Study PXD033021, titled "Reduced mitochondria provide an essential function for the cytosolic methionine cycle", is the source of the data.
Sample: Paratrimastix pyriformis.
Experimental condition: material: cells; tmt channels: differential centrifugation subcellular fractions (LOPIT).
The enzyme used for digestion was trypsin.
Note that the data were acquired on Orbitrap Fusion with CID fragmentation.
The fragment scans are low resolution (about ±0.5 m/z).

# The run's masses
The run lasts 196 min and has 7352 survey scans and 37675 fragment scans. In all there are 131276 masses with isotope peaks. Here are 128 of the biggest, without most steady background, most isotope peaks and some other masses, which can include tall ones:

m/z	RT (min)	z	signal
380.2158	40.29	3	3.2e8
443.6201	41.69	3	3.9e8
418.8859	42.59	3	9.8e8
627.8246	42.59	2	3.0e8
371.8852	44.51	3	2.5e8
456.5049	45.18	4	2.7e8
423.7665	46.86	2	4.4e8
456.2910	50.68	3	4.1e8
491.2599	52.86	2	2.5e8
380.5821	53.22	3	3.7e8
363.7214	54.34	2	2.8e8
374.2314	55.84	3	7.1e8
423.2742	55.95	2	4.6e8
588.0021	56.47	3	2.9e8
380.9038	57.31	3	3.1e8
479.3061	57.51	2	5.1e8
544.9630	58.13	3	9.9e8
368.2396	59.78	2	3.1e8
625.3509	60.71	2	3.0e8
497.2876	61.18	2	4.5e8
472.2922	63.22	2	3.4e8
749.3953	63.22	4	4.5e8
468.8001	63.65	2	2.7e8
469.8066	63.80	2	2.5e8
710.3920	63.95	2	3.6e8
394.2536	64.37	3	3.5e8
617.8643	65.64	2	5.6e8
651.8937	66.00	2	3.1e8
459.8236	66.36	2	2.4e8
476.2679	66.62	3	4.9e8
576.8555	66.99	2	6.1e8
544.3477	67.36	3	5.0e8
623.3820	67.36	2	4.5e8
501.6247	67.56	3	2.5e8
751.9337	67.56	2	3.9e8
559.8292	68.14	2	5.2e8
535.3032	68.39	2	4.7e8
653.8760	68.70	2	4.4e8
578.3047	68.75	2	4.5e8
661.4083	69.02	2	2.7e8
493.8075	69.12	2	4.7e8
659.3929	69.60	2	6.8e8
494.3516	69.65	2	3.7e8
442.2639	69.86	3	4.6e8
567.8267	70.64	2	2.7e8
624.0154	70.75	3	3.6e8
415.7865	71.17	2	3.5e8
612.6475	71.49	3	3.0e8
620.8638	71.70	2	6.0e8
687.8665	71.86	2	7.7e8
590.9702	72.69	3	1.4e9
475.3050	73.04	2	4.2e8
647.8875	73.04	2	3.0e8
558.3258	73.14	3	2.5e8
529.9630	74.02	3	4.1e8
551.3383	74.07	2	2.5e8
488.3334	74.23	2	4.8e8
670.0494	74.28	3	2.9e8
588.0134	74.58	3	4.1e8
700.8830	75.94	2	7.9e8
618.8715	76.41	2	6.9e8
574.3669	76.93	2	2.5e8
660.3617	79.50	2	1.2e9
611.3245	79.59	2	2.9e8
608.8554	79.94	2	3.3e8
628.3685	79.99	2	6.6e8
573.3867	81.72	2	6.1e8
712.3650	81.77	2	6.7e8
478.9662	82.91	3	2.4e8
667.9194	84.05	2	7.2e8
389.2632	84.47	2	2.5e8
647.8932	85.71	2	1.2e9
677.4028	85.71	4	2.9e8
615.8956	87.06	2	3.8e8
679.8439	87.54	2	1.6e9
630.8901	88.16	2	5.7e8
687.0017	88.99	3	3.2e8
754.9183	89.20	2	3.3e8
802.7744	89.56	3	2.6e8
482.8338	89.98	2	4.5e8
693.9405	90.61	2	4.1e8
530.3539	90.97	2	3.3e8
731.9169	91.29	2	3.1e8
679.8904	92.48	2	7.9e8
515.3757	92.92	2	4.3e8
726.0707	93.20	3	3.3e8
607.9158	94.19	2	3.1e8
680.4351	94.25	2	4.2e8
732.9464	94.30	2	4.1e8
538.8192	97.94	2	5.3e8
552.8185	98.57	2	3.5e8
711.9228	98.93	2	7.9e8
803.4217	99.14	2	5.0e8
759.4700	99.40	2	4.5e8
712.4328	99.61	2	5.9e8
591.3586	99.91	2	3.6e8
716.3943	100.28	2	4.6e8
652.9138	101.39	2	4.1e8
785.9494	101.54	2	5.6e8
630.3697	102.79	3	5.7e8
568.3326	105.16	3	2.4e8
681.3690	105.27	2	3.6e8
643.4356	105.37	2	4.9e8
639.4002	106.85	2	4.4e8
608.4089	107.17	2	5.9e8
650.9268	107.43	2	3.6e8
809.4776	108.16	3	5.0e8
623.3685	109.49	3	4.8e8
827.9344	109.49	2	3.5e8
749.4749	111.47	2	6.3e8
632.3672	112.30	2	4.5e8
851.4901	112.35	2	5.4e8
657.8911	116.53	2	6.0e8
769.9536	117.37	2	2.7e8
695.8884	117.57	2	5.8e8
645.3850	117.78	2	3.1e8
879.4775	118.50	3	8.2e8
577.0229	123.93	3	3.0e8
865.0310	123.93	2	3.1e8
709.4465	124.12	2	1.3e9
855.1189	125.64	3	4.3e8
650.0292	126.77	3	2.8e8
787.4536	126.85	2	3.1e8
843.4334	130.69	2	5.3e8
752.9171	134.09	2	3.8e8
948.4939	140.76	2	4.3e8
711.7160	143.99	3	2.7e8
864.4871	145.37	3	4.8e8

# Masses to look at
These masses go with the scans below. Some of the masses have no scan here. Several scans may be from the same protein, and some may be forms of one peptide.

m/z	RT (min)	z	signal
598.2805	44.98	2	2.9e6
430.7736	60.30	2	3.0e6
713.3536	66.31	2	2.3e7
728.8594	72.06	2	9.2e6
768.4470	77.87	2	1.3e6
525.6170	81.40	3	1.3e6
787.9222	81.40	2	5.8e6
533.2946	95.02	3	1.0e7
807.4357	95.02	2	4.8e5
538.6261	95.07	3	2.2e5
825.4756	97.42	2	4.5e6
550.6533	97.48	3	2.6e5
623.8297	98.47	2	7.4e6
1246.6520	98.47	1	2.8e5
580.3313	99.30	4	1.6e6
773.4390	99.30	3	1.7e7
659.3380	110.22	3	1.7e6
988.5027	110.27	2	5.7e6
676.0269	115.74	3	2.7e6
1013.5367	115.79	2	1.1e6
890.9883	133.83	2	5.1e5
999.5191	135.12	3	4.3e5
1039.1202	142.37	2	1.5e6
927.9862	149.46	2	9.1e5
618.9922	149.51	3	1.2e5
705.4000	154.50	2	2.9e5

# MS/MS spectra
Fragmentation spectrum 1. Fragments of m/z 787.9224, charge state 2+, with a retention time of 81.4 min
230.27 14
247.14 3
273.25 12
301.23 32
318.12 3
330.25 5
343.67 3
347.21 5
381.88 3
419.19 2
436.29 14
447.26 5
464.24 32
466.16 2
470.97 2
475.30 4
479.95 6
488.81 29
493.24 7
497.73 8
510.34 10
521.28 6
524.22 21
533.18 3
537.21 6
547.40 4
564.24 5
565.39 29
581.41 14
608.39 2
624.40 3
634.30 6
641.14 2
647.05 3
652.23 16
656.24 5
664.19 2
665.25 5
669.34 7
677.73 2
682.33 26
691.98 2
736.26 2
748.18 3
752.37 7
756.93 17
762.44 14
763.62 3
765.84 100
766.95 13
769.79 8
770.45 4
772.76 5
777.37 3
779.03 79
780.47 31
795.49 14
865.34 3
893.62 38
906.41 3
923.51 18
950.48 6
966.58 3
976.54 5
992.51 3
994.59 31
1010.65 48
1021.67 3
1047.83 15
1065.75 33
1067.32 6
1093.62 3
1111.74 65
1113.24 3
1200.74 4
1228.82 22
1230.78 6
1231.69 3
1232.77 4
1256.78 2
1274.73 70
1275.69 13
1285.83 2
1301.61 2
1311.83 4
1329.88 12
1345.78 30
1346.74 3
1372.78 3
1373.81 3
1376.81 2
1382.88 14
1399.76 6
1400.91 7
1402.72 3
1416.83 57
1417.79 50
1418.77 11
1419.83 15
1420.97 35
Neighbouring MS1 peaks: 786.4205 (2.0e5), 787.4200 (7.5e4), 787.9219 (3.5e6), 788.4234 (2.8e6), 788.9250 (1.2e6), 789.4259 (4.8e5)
Peptide matches:
  (tmt)-AYTSQLTAYTAR (99%)
Protein: Tenascin (PAPYR_951, A0ABQ8UT77)
Ions assigned:
m/z 273.25: a1
m/z 301.23: b1
m/z 330.25: y3-NH3
m/z 347.21: y3
m/z 436.29: a2
m/z 464.24: b2
m/z 493.24: y4-NH3
m/z 510.34: y4
m/z 547.40: b3-H2O
m/z 564.24: y5-NH3
m/z 565.39: b3
m/z 581.41: y5
m/z 624.40: a4
m/z 634.30: b4-H2O
m/z 652.23: b4
m/z 682.33: y6
m/z 762.44: b5-H2O
m/z 779.03: precursor-H2O(2+)
m/z 780.47: b5
m/z 795.49: y7
m/z 893.62: b6
m/z 923.51: y8
m/z 976.54: b7-H2O
m/z 992.51: y9-H2O
m/z 994.59: b7
m/z 1010.65: y9
m/z 1065.75: b8
m/z 1093.62: y10-H2O
m/z 1111.74: y10
m/z 1200.74: a9
m/z 1228.82: b9
m/z 1256.78: y11-H2O
m/z 1274.73: y11
m/z 1275.69: y11 M+1
m/z 1311.83: b10-H2O
m/z 1329.88: b10
m/z 1382.88: b11-H2O
m/z 1400.91: b11

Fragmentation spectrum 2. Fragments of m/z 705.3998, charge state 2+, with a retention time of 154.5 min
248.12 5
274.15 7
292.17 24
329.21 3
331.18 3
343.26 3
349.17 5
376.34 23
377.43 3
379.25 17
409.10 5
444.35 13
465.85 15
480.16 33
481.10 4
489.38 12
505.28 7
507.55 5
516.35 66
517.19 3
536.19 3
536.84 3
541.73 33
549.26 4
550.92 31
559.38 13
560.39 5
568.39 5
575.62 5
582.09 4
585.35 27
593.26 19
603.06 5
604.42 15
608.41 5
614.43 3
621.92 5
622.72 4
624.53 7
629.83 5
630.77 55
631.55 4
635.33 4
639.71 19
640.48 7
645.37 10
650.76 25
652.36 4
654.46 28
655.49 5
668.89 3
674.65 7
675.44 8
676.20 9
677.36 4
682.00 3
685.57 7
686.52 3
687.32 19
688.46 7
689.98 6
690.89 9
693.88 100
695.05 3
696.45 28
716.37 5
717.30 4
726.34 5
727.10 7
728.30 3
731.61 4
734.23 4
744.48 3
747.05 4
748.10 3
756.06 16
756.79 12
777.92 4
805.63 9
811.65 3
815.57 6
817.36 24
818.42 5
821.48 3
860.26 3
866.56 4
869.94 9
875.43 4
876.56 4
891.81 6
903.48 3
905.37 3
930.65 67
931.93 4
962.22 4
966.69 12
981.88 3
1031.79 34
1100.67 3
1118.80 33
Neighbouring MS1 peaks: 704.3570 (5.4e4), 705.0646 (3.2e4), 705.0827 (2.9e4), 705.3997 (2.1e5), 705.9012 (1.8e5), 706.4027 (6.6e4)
Peptide matches:
  (tmt)-ITPIYLTSC(cam)L (99%)
Protein: Tenascin (PAPYR_951, A0ABQ8UT77)
Ions assigned:
m/z 274.15: y2-H2O
m/z 292.17: y2
m/z 343.26: b1
m/z 379.25: y3
m/z 444.35: b2
m/z 480.16: y4
m/z 481.10: y4 M+1
m/z 593.26: y5
m/z 654.46: b4
m/z 655.49: b4 M+1
m/z 696.45: precursor-H2O(2+)
m/z 817.36: b5
m/z 818.42: b5 M+1
m/z 930.65: b6
m/z 966.69: y8
m/z 1031.79: b7
m/z 1100.67: b8-H2O
m/z 1118.80: b8

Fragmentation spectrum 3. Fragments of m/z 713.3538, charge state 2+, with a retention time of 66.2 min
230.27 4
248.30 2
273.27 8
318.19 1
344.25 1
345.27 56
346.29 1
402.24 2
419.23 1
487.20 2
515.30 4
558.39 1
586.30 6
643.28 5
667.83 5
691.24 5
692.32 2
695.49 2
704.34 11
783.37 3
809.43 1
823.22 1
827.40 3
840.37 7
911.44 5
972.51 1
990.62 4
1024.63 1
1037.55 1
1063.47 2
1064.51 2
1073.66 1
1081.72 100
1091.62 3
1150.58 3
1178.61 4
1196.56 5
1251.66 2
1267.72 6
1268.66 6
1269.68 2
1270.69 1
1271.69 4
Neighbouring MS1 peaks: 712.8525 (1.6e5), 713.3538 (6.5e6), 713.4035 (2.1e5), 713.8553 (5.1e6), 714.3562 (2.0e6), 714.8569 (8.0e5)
Peptide matches:
  (tmt)-N(deam)GLAGPSYTC(cam)R (99%)
Protein: Tenascin (PAPYR_951, A0ABQ8UT77)
Ions assigned:
m/z 345.27: b1
m/z 402.24: b2
m/z 487.20: a3
m/z 515.30: b3
m/z 586.30: b4
m/z 643.28: b5
m/z 704.34: precursor-H2O(2+)
m/z 783.37: y6
m/z 809.43: b7-H2O
m/z 827.40: b7
m/z 840.37: y7
m/z 911.44: y8
m/z 972.51: b8-H2O
m/z 990.62: b8
m/z 1081.72: y10
m/z 1091.62: b9
m/z 1251.66: b10

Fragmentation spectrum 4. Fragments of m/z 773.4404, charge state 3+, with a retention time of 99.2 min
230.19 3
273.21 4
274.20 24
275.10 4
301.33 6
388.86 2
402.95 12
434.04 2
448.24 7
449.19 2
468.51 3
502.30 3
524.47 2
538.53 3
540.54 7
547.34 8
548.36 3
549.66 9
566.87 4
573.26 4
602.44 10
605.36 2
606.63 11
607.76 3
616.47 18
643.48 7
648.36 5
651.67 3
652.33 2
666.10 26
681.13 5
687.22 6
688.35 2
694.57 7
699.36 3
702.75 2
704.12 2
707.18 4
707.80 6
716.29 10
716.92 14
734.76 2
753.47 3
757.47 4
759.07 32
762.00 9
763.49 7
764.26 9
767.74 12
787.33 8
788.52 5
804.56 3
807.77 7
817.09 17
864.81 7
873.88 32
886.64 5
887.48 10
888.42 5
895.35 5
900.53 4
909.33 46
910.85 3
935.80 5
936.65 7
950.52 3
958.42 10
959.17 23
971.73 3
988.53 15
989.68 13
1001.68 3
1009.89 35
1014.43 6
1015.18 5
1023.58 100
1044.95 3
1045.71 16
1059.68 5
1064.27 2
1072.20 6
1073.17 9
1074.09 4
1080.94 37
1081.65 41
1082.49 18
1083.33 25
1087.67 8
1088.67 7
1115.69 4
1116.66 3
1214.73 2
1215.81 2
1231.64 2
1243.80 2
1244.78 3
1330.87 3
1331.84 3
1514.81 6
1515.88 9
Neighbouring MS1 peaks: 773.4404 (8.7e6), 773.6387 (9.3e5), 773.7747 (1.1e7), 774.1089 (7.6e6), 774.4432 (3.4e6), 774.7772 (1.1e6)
Peptide matches:
  (tmt)-AFVTRPSSGVVTLSNAVEVR (99%)
Protein: Tenascin (PAPYR_951, A0ABQ8UT77)
Ions assigned:
m/z 273.21: a1
m/z 274.20: y2
m/z 301.33: b1
m/z 402.95: b5(2+)
m/z 448.24: b2
m/z 449.19: b2 M+1
m/z 502.30: y4
m/z 547.34: b3
m/z 548.36: b3 M+1
m/z 573.26: y5
m/z 616.47: b10(2+)
m/z 648.36: b4
m/z 666.10: y13(2+) or b11(2+)
m/z 716.29: b12(2+)
m/z 764.26: b13-H2O(2+) or b13-NH3(2+)
m/z 767.74: precursor-H2O(3+)
m/z 804.56: b5
m/z 873.88: b15(2+)
m/z 886.64: y17(2+)
m/z 887.48: y8
m/z 888.42: y8 M+1
m/z 909.33: b16(2+)
m/z 958.42: b17(2+)
m/z 988.53: y9 or b7
m/z 1009.89: y19(2+)
m/z 1087.67: y10
m/z 1088.67: y10 M+1
m/z 1231.64: b10
m/z 1243.80: y12
m/z 1514.81: y15

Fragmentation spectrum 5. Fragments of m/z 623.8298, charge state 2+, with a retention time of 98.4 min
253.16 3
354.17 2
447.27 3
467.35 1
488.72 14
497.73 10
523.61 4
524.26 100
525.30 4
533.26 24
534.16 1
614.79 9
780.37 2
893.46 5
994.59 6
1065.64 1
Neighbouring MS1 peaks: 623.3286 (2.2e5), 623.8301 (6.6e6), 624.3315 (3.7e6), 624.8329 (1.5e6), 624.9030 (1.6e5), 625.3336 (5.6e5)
Relative to scan 1, the neutral mass is about 328.19 Da lighter. The peaks in common include scan 1's b5, b6, b7 and b8. Moved by the same mass: scan 1's y5 to 253.16 (y2 here), y6 to 354.17 (y3 here).
Peptide matches:
  (tmt)-AYTSQLTAY (90%)
Protein: Tenascin (PAPYR_951, A0ABQ8UT77)
Ions assigned:
m/z 253.16: y2
m/z 354.17: y3
m/z 447.27: b2-NH3
m/z 614.79: precursor-H2O(2+)
m/z 780.37: b5
m/z 893.46: b6
m/z 994.59: b7
m/z 1065.64: b8

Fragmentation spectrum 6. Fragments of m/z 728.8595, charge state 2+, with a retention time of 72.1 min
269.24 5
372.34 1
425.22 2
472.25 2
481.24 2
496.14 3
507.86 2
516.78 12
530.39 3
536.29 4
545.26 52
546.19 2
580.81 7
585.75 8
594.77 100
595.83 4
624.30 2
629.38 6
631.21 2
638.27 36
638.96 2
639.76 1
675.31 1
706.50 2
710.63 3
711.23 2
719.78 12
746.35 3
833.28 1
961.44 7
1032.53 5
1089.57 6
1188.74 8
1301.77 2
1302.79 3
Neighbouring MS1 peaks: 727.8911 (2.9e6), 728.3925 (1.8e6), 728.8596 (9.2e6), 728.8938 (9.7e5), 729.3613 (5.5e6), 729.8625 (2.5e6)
Peptide matches:
  (tmt)-AASATDSQAGVSY (99%)
Protein: Tenascin (PAPYR_951, A0ABQ8UT77)
Ions assigned:
m/z 269.24: y2
m/z 372.34: b2
m/z 425.22: y4
m/z 496.14: y5
m/z 530.39: b4
m/z 711.23: y7
m/z 719.78: precursor-H2O(2+)
m/z 746.35: b6
m/z 961.44: b8
m/z 1032.53: b9
m/z 1089.57: b10
m/z 1188.74: b11

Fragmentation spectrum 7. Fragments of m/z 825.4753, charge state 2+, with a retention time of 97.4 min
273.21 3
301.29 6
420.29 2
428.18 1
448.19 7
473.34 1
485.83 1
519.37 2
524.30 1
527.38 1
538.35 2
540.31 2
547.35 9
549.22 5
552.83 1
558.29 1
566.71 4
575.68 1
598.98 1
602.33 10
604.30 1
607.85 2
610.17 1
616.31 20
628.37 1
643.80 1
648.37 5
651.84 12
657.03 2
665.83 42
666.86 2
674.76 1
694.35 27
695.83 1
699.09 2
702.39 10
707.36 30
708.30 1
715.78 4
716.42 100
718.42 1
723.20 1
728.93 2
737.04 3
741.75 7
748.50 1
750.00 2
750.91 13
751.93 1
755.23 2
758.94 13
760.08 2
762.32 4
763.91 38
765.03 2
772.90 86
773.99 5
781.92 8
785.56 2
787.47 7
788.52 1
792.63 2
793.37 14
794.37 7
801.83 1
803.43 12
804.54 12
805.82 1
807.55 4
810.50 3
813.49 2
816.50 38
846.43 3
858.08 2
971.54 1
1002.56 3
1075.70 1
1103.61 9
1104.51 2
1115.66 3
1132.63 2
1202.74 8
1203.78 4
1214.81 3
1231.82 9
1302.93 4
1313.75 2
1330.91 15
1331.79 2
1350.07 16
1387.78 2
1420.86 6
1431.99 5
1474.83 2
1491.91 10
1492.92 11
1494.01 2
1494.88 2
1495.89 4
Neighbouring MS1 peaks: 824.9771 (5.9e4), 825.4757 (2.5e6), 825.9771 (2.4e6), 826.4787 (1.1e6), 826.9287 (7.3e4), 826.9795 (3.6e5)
Compared with scan 4, the neutral mass is about 668.36 Da lighter. Shared peaks include scan 4's b1, b2, b3, b4, b5, b10, b10(2+) and b12(2+). Moved by the same mass: scan 4's y15 to 846.43 (y9 here).
Peptide matches:
  (tmt)-AFVTRPSSGVVTLS (99%)
Protein: Tenascin (PAPYR_951, A0ABQ8UT77)
Ions assigned:
m/z 273.21: a1
m/z 301.29: b1
m/z 420.29: a2
m/z 448.19: b2
m/z 547.35: b3
m/z 602.33: y12(2+)
m/z 616.31: b10(2+)
m/z 648.37: b4
m/z 665.83: b11(2+)
m/z 716.42: b12(2+)
m/z 772.90: b13(2+)
m/z 787.47: b5-NH3
m/z 788.52: b5-NH3 M+1
m/z 804.54: b5
m/z 816.50: precursor-H2O(2+)
m/z 846.43: y9
m/z 1002.56: y10
m/z 1103.61: y11
m/z 1104.51: y11 M+1
m/z 1115.66: b9-NH3
m/z 1132.63: b9
m/z 1202.74: y12
m/z 1214.81: b10-NH3
m/z 1231.82: b10
m/z 1330.91: b11
m/z 1350.07: y13
m/z 1431.99: b12

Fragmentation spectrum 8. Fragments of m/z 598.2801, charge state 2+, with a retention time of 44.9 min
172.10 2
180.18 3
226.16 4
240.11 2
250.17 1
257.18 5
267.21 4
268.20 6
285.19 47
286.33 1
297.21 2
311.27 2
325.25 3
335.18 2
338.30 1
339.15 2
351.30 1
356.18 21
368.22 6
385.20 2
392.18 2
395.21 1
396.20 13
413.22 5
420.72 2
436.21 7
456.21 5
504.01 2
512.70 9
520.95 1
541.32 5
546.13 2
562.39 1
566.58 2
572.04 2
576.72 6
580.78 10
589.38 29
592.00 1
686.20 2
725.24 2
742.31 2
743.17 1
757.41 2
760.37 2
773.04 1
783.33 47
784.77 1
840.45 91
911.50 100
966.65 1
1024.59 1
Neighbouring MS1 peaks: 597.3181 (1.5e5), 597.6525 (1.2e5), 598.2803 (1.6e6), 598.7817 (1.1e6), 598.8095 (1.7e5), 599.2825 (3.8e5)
Compared with scan 3, the neutral mass is about 230.15 Da lighter. The peaks in common include scan 3's y6, y7 and y8. Shifted by that mass: that scan's b3 to 285.19, b4 to 356.18, b5 to 413.22, b8 to 760.37.
Peptide matches:
  NGLAGPSYTC(cam)R (99%)
Protein: Tenascin (PAPYR_951, A0ABQ8UT77)
Ions assigned:
m/z 257.18: a3
m/z 267.21: b3-H2O
m/z 268.20: b3-NH3
m/z 285.19: b3
m/z 335.18: y2
m/z 339.15: b4-NH3
m/z 356.18: b4
m/z 392.18: y6(2+)
m/z 396.20: b5-NH3
m/z 413.22: b5
m/z 420.72: y7(2+)
m/z 436.21: y3
m/z 456.21: y8(2+)
m/z 512.70: y9(2+)
m/z 541.32: y10(2+)
m/z 589.38: precursor-H2O(2+)
m/z 760.37: b8
m/z 783.33: y6
m/z 840.45: y7
m/z 911.50: y8

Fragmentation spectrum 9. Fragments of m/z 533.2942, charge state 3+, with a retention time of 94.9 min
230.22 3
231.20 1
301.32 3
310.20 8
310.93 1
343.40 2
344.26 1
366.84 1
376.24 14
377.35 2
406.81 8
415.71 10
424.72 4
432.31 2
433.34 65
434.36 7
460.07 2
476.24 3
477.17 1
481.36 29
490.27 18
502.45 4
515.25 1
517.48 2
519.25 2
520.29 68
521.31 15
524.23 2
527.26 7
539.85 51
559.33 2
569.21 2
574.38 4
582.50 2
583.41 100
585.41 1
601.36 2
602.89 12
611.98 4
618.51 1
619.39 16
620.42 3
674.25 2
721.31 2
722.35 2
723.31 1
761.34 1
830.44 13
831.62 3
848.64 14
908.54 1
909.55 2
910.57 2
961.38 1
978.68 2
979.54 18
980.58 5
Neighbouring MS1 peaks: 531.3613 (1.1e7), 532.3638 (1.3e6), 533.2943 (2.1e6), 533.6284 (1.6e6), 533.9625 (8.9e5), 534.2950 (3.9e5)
Peptide matches:
  (tmt)-MVVDSSMVSGK(tmt) (99%)
Protein: Tenascin (PAPYR_951, A0ABQ8UT77)
Ions assigned:
m/z 310.20: y4(2+)
m/z 376.24: y1
m/z 377.35: y1 M+1
m/z 415.71: b6-H2O(2+)
m/z 424.72: b6(2+)
m/z 432.31: a2
m/z 433.34: y2
m/z 434.36: y2 M+1
m/z 481.36: b7-H2O(2+)
m/z 490.27: b7(2+)
m/z 520.29: y3
m/z 521.31: y3 M+1
m/z 539.85: b8(2+)
m/z 559.33: b3
m/z 574.38: b9-H2O(2+)
m/z 583.41: b9(2+)
m/z 602.89: b10-H2O(2+)
m/z 611.98: b10(2+)
m/z 619.39: y4
m/z 620.42: y4 M+1
m/z 830.44: b6-H2O
m/z 831.62: b6-H2O M+1
m/z 848.64: b6
m/z 979.54: b7
m/z 980.58: b7 M+1

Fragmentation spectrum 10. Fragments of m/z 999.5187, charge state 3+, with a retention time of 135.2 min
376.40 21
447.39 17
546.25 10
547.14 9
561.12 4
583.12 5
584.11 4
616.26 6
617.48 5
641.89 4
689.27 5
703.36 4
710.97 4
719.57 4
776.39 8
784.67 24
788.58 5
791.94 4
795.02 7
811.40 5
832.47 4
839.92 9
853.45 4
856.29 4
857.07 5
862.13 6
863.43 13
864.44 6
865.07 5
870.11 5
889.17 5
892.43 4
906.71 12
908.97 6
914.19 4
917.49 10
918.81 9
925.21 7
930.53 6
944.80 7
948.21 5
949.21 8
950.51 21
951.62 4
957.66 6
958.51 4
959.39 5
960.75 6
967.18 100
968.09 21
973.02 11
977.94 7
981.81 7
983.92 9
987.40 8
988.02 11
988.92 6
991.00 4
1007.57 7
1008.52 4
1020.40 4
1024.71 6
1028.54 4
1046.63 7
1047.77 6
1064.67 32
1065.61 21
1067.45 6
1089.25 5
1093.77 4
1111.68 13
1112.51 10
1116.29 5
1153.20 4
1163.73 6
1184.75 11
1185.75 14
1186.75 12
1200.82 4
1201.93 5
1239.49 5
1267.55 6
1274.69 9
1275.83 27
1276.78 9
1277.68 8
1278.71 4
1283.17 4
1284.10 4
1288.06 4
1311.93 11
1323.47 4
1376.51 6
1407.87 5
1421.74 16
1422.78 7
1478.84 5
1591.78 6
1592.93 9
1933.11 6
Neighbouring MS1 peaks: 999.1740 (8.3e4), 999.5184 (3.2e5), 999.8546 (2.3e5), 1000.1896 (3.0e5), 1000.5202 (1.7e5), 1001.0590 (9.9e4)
Peptide matches:
  (tmt)-C(cam)LLSSGTYYFGLQNVGGSSTEVAK(tmt) (99%)
Protein: Tenascin (PAPYR_951, A0ABQ8UT77)
Ions assigned:
m/z 376.40: y1
m/z 447.39: y2
m/z 546.25: y3
m/z 776.39: y5
m/z 788.58: y14(2+)
m/z 862.13: y15(2+)
m/z 863.43: y6
m/z 864.44: y6 M+1
m/z 917.49: b14(2+)
m/z 930.53: b7-H2O
m/z 950.51: y7
m/z 951.62: y7 M+1
m/z 967.18: b15(2+)
m/z 1007.57: y8
m/z 1008.52: y8 M+1
m/z 1046.63: y9-H2O
m/z 1064.67: y9
m/z 1065.61: y9 M+1
m/z 1111.68: b8
m/z 1112.51: b8 M+1
m/z 1163.73: y10
m/z 1274.69: b9
m/z 1275.83: b22(2+)
m/z 1421.74: b10
m/z 1422.78: b10 M+1
m/z 1478.84: b11
m/z 1591.78: b12
m/z 1933.11: b15

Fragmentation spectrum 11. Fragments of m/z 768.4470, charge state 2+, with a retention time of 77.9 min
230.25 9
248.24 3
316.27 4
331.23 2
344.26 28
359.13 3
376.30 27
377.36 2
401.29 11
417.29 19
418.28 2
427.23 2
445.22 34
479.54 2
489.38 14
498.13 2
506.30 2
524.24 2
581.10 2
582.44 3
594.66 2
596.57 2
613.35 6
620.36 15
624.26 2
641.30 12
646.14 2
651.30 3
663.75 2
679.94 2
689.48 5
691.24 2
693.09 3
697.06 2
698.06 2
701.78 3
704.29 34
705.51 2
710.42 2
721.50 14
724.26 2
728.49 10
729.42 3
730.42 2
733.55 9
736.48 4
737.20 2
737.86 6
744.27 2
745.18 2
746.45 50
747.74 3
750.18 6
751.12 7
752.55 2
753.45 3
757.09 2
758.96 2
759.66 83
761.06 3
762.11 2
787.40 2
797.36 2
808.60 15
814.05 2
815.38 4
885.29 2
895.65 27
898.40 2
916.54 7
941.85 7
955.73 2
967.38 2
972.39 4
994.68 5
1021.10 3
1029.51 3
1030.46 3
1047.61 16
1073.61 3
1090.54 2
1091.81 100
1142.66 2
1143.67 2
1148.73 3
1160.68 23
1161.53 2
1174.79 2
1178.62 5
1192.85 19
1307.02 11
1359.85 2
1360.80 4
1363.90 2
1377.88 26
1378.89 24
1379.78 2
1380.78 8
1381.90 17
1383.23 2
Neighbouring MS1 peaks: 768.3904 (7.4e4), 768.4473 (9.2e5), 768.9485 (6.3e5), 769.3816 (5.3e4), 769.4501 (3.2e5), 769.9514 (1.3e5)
Peptide matches:
  (tmt)-NTPVSSTMIK(tmt) (99%)
Protein: Tenascin (PAPYR_951, A0ABQ8UT77)
Ions assigned:
m/z 316.27: a1
m/z 344.26: b1
m/z 376.30: y1
m/z 377.36: y1 M+1
m/z 417.29: a2
m/z 445.22: b2
m/z 489.38: y2
m/z 524.24: b3-H2O
m/z 613.35: a4
m/z 620.36: y3
m/z 641.30: b4
m/z 710.42: b5-H2O
m/z 721.50: y4
m/z 728.49: b5
m/z 729.42: b5 M+1
m/z 759.66: precursor-H2O(2+)
m/z 808.60: y5
m/z 815.38: b6
m/z 895.65: y6
m/z 898.40: b7-H2O
m/z 916.54: b7
m/z 994.68: y7
m/z 1029.51: b8-H2O
m/z 1047.61: b8
m/z 1073.61: y8-H2O
m/z 1091.81: y8
m/z 1160.68: b9
m/z 1161.53: b9 M+1
m/z 1192.85: y9

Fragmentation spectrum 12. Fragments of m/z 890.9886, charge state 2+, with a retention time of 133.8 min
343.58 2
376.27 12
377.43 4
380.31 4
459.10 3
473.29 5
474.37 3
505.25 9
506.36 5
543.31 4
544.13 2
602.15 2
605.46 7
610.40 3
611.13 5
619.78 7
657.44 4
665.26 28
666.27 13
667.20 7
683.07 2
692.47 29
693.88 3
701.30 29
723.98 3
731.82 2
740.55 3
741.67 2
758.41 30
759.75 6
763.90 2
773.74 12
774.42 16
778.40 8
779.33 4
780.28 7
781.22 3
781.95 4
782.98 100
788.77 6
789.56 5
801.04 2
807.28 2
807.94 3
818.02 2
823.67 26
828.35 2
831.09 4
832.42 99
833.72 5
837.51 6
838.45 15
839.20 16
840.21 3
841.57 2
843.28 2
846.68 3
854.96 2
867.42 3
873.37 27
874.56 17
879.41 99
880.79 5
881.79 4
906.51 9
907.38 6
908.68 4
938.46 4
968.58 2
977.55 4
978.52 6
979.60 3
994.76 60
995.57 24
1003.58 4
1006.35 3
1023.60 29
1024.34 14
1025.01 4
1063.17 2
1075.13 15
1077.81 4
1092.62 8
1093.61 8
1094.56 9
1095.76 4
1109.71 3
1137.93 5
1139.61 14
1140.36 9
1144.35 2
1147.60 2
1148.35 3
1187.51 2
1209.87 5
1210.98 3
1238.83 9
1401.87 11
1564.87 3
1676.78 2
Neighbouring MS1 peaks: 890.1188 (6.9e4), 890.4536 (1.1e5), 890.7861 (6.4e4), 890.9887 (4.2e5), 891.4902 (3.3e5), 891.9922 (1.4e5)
Peptide matches:
  (tmt)-LTVNTPPANTYYVV (90%)
Protein: Tenascin (PAPYR_951, A0ABQ8UT77)
Ions assigned:
m/z 380.31: y3
m/z 657.44: b4
m/z 758.41: y6 or b5
m/z 837.51: b6-H2O
m/z 838.45: b6-NH3
m/z 1023.60: y9 or b8
m/z 1109.71: a9
m/z 1238.83: b10 or y11
m/z 1401.87: b11
m/z 1564.87: b12

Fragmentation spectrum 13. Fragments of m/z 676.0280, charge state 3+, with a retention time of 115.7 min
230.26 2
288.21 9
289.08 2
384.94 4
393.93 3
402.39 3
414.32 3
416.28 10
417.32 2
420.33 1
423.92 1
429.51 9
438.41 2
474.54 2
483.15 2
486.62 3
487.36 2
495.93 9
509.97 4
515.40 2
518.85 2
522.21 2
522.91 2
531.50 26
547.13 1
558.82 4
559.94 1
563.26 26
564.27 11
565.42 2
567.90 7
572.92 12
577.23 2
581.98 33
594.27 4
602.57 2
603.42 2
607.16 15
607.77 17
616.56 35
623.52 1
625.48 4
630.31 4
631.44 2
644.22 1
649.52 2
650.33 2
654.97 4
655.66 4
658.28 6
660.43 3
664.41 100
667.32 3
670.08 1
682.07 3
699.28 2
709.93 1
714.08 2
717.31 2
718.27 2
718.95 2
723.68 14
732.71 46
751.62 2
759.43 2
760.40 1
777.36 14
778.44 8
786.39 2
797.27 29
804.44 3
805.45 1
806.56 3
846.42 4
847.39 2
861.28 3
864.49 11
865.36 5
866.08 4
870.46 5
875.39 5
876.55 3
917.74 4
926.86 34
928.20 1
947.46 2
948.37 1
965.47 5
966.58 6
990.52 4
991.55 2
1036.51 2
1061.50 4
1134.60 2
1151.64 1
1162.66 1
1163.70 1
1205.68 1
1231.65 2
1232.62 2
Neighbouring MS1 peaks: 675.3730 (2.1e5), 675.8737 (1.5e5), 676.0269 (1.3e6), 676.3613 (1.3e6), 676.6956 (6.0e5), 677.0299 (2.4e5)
Peptide matches:
  (tmt)-ATLDSSADATSLTFQIR (99%)
Protein: Tenascin (PAPYR_951, A0ABQ8UT77)
Ions assigned:
m/z 288.21: y2
m/z 402.39: b2
m/z 416.28: y3
m/z 417.32: y3 M+1
m/z 487.36: a3
m/z 495.93: b8(2+)
m/z 515.40: b3
m/z 531.50: b9(2+)
m/z 563.26: y4
m/z 564.27: y4 M+1
m/z 572.92: b10-H2O(2+)
m/z 581.98: b10(2+)
m/z 616.56: b11-H2O(2+)
m/z 625.48: b11(2+)
m/z 630.31: b4
m/z 631.44: b4 M+1
m/z 664.41: y5
m/z 732.71: b13(2+)
m/z 759.43: y6-H2O
m/z 777.36: y6
m/z 778.44: y6 M+1
m/z 786.39: b6-H2O
m/z 804.44: b6
m/z 805.45: b6 M+1
m/z 846.42: y7-H2O
m/z 847.39: y7-H2O M+1
m/z 864.49: y7
m/z 865.36: y7 M+1
m/z 875.39: b7
m/z 876.55: b7 M+1
m/z 926.86: b16(2+)
m/z 965.47: y8
m/z 990.52: b8
m/z 991.55: b8 M+1
m/z 1061.50: b9
m/z 1231.65: b11-H2O
m/z 1232.62: b11-H2O M+1

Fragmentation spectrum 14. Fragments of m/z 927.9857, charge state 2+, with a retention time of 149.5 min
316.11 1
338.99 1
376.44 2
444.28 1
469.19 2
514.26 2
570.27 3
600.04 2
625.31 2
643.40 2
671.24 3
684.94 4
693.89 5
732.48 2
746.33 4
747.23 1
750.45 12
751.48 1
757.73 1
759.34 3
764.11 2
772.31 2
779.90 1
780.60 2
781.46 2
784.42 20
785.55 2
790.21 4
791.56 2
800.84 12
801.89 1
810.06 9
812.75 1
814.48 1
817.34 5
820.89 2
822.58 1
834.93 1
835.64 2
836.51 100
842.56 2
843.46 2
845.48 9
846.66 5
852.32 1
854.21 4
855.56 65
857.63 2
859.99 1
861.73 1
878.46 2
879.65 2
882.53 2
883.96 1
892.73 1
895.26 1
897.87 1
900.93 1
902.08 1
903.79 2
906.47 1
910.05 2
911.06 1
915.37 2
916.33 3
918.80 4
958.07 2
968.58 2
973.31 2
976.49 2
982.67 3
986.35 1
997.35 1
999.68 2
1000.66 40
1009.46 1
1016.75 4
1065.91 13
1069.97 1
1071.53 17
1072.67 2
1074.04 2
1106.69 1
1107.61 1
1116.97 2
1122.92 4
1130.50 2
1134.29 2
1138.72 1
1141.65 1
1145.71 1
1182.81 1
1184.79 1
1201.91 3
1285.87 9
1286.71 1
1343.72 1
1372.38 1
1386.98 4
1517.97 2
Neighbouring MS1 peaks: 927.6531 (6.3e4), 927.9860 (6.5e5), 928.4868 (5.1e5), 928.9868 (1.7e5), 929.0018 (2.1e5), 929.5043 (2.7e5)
Peptide matches:
  (tmt)-QNQALAPIGYTMTAF (99%)
Protein: Tenascin (PAPYR_951, A0ABQ8UT77)
Ions assigned:
m/z 570.27: y5
m/z 643.40: a4
m/z 671.24: b4
m/z 772.31: y7-H2O
m/z 784.42: b5
m/z 785.55: b5 M+1
m/z 790.21: y7
m/z 855.56: b6
m/z 982.67: y9-H2O
m/z 1000.66: y9
m/z 1065.91: b8
m/z 1071.53: y10
m/z 1072.67: y10 M+1
m/z 1122.92: b9
m/z 1285.87: b10
m/z 1286.71: b10 M+1
m/z 1386.98: b11
m/z 1517.97: b12

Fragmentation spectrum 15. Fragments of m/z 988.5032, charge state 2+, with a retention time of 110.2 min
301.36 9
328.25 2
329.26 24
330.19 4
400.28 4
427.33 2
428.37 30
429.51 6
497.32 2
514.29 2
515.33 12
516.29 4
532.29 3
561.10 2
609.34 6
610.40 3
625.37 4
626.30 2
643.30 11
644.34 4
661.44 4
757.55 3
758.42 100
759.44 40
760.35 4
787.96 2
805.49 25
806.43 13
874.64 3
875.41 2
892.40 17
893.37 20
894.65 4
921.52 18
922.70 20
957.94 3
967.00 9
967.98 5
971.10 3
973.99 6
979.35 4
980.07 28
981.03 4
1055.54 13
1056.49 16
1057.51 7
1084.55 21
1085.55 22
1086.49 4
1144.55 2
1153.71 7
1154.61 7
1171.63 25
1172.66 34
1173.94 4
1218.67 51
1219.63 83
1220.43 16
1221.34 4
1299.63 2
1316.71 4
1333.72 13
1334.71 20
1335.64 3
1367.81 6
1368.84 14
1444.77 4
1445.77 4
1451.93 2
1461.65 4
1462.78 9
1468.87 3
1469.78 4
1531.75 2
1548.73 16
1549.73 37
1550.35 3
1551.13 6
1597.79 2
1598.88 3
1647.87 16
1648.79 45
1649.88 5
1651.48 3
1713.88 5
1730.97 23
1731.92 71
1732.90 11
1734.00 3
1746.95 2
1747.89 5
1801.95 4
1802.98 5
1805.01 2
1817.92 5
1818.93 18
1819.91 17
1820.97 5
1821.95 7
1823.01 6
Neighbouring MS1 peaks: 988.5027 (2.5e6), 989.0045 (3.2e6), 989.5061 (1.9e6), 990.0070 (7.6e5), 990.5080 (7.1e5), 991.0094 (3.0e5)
Peptide matches:
  (tmt)-VVSQDYYSPVTFDAR (99%)
Protein: Tenascin (PAPYR_951, A0ABQ8UT77)
Ions assigned:
m/z 301.36: a1
m/z 329.26: b1
m/z 400.28: a2
m/z 428.37: b2
m/z 429.51: b2 M+1
m/z 497.32: b3-H2O
m/z 515.33: b3
m/z 516.29: b3 M+1
m/z 609.34: y5
m/z 610.40: y5 M+1
m/z 625.37: b4-H2O
m/z 643.30: b4
m/z 644.34: b4 M+1
m/z 758.42: b5
m/z 759.44: b5 M+1
m/z 805.49: y7
m/z 806.43: y7 M+1
m/z 892.40: y8
m/z 921.52: b6
m/z 1055.54: y9
m/z 1084.55: b7
m/z 1153.71: b8-H2O
m/z 1171.63: b8
m/z 1218.67: y10
m/z 1333.72: y11
m/z 1367.81: b10
m/z 1444.77: y12-NH3
m/z 1445.77: y12-NH3 M+1
m/z 1461.65: y12
m/z 1468.87: b11
m/z 1531.75: y13-NH3
m/z 1548.73: y13
m/z 1597.79: b12-H2O
m/z 1598.88: b12-NH3
m/z 1647.87: y14
m/z 1713.88: b13-NH3
m/z 1730.97: b13
m/z 1801.95: b14
m/z 1802.98: b14 M+1

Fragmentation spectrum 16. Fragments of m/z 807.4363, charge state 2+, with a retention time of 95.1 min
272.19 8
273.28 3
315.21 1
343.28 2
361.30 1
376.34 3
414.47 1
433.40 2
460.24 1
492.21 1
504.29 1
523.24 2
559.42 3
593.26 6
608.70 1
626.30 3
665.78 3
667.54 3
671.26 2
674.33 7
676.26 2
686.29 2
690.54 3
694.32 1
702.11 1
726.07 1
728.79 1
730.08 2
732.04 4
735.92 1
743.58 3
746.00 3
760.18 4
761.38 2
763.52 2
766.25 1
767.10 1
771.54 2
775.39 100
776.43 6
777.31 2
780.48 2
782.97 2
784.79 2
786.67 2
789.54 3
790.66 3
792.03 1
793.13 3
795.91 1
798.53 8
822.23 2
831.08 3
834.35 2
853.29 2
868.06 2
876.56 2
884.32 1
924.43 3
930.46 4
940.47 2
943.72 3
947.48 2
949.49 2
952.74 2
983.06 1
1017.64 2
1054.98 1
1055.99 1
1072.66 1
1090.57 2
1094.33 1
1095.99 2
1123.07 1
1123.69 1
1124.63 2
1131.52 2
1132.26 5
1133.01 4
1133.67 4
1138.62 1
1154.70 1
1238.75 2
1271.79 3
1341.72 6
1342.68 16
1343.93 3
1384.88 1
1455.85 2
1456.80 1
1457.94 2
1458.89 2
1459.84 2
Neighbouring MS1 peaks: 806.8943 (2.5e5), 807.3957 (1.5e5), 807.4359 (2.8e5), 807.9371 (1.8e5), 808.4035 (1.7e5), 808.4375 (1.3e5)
Peptide matches:
  (tmt)-MVVDSSM(ox)VSGK(tmt) (90%)
Protein: Tenascin (PAPYR_951, A0ABQ8UT77)
Ions assigned:
m/z 376.34: y1
m/z 559.42: b3
m/z 674.33: b4
m/z 743.58: b5-H2O
m/z 798.53: precursor-H2O(2+)

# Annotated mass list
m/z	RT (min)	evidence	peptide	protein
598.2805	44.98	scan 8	NGLAGPSYTC(cam)R	Tenascin (A0ABQ8UT77)
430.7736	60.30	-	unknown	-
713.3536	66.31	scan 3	(tmt)-N(deam)GLAGPSYTC(cam)R	Tenascin (A0ABQ8UT77)
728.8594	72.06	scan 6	(tmt)-AASATDSQAGVSY	Tenascin (A0ABQ8UT77)
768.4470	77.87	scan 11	(tmt)-NTPVSSTMIK(tmt)	Tenascin (A0ABQ8UT77)
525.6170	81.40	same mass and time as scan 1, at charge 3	(tmt)-AYTSQLTAYTAR	Tenascin (A0ABQ8UT77)
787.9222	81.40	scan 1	(tmt)-AYTSQLTAYTAR	Tenascin (A0ABQ8UT77)
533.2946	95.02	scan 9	(tmt)-MVVDSSMVSGK(tmt)	Tenascin (A0ABQ8UT77)
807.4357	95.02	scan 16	(tmt)-MVVDSSM(ox)VSGK(tmt)	Tenascin (A0ABQ8UT77)
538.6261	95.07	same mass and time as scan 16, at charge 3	(tmt)-MVVDSSM(ox)VSGK(tmt)	Tenascin (A0ABQ8UT77)
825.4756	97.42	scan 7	(tmt)-AFVTRPSSGVVTLS	Tenascin (A0ABQ8UT77)
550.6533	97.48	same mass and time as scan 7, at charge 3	(tmt)-AFVTRPSSGVVTLS	Tenascin (A0ABQ8UT77)
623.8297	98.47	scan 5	(tmt)-AYTSQLTAY	Tenascin (A0ABQ8UT77)
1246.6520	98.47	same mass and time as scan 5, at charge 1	(tmt)-AYTSQLTAY	Tenascin (A0ABQ8UT77)
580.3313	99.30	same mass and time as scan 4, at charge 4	(tmt)-AFVTRPSSGVVTLSNAVEVR	Tenascin (A0ABQ8UT77)
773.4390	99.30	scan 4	(tmt)-AFVTRPSSGVVTLSNAVEVR	Tenascin (A0ABQ8UT77)
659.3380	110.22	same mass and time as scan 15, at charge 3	(tmt)-VVSQDYYSPVTFDAR	Tenascin (A0ABQ8UT77)
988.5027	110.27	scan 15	(tmt)-VVSQDYYSPVTFDAR	Tenascin (A0ABQ8UT77)
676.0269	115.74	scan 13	(tmt)-ATLDSSADATSLTFQIR	Tenascin (A0ABQ8UT77)
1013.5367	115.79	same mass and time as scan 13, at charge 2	(tmt)-ATLDSSADATSLTFQIR	Tenascin (A0ABQ8UT77)
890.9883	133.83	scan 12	(tmt)-LTVNTPPANTYYVV	Tenascin (A0ABQ8UT77)
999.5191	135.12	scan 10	(tmt)-C(cam)LLSSGTYYFGLQNVGGSSTEVAK(tmt)	Tenascin (A0ABQ8UT77)
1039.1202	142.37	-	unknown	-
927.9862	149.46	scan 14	(tmt)-QNQALAPIGYTMTAF	Tenascin (A0ABQ8UT77)
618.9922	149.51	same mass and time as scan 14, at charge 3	(tmt)-QNQALAPIGYTMTAF	Tenascin (A0ABQ8UT77)
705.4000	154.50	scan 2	(tmt)-ITPIYLTSC(cam)L	Tenascin (A0ABQ8UT77)

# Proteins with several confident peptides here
- Scans 1, 2, 3, 4, 5, 6, 7, 8, 9, 10, 11, 12, 13, 14, 15 and 16: 14 peptides of Tenascin (PAPYR_951, A0ABQ8UT77). These scans cover residues 54-67, 116-147, 177-188, 263-275, 540-549, 630-644, 675-691, 748-782, 794-804 and 825-835 of its 3574 residues.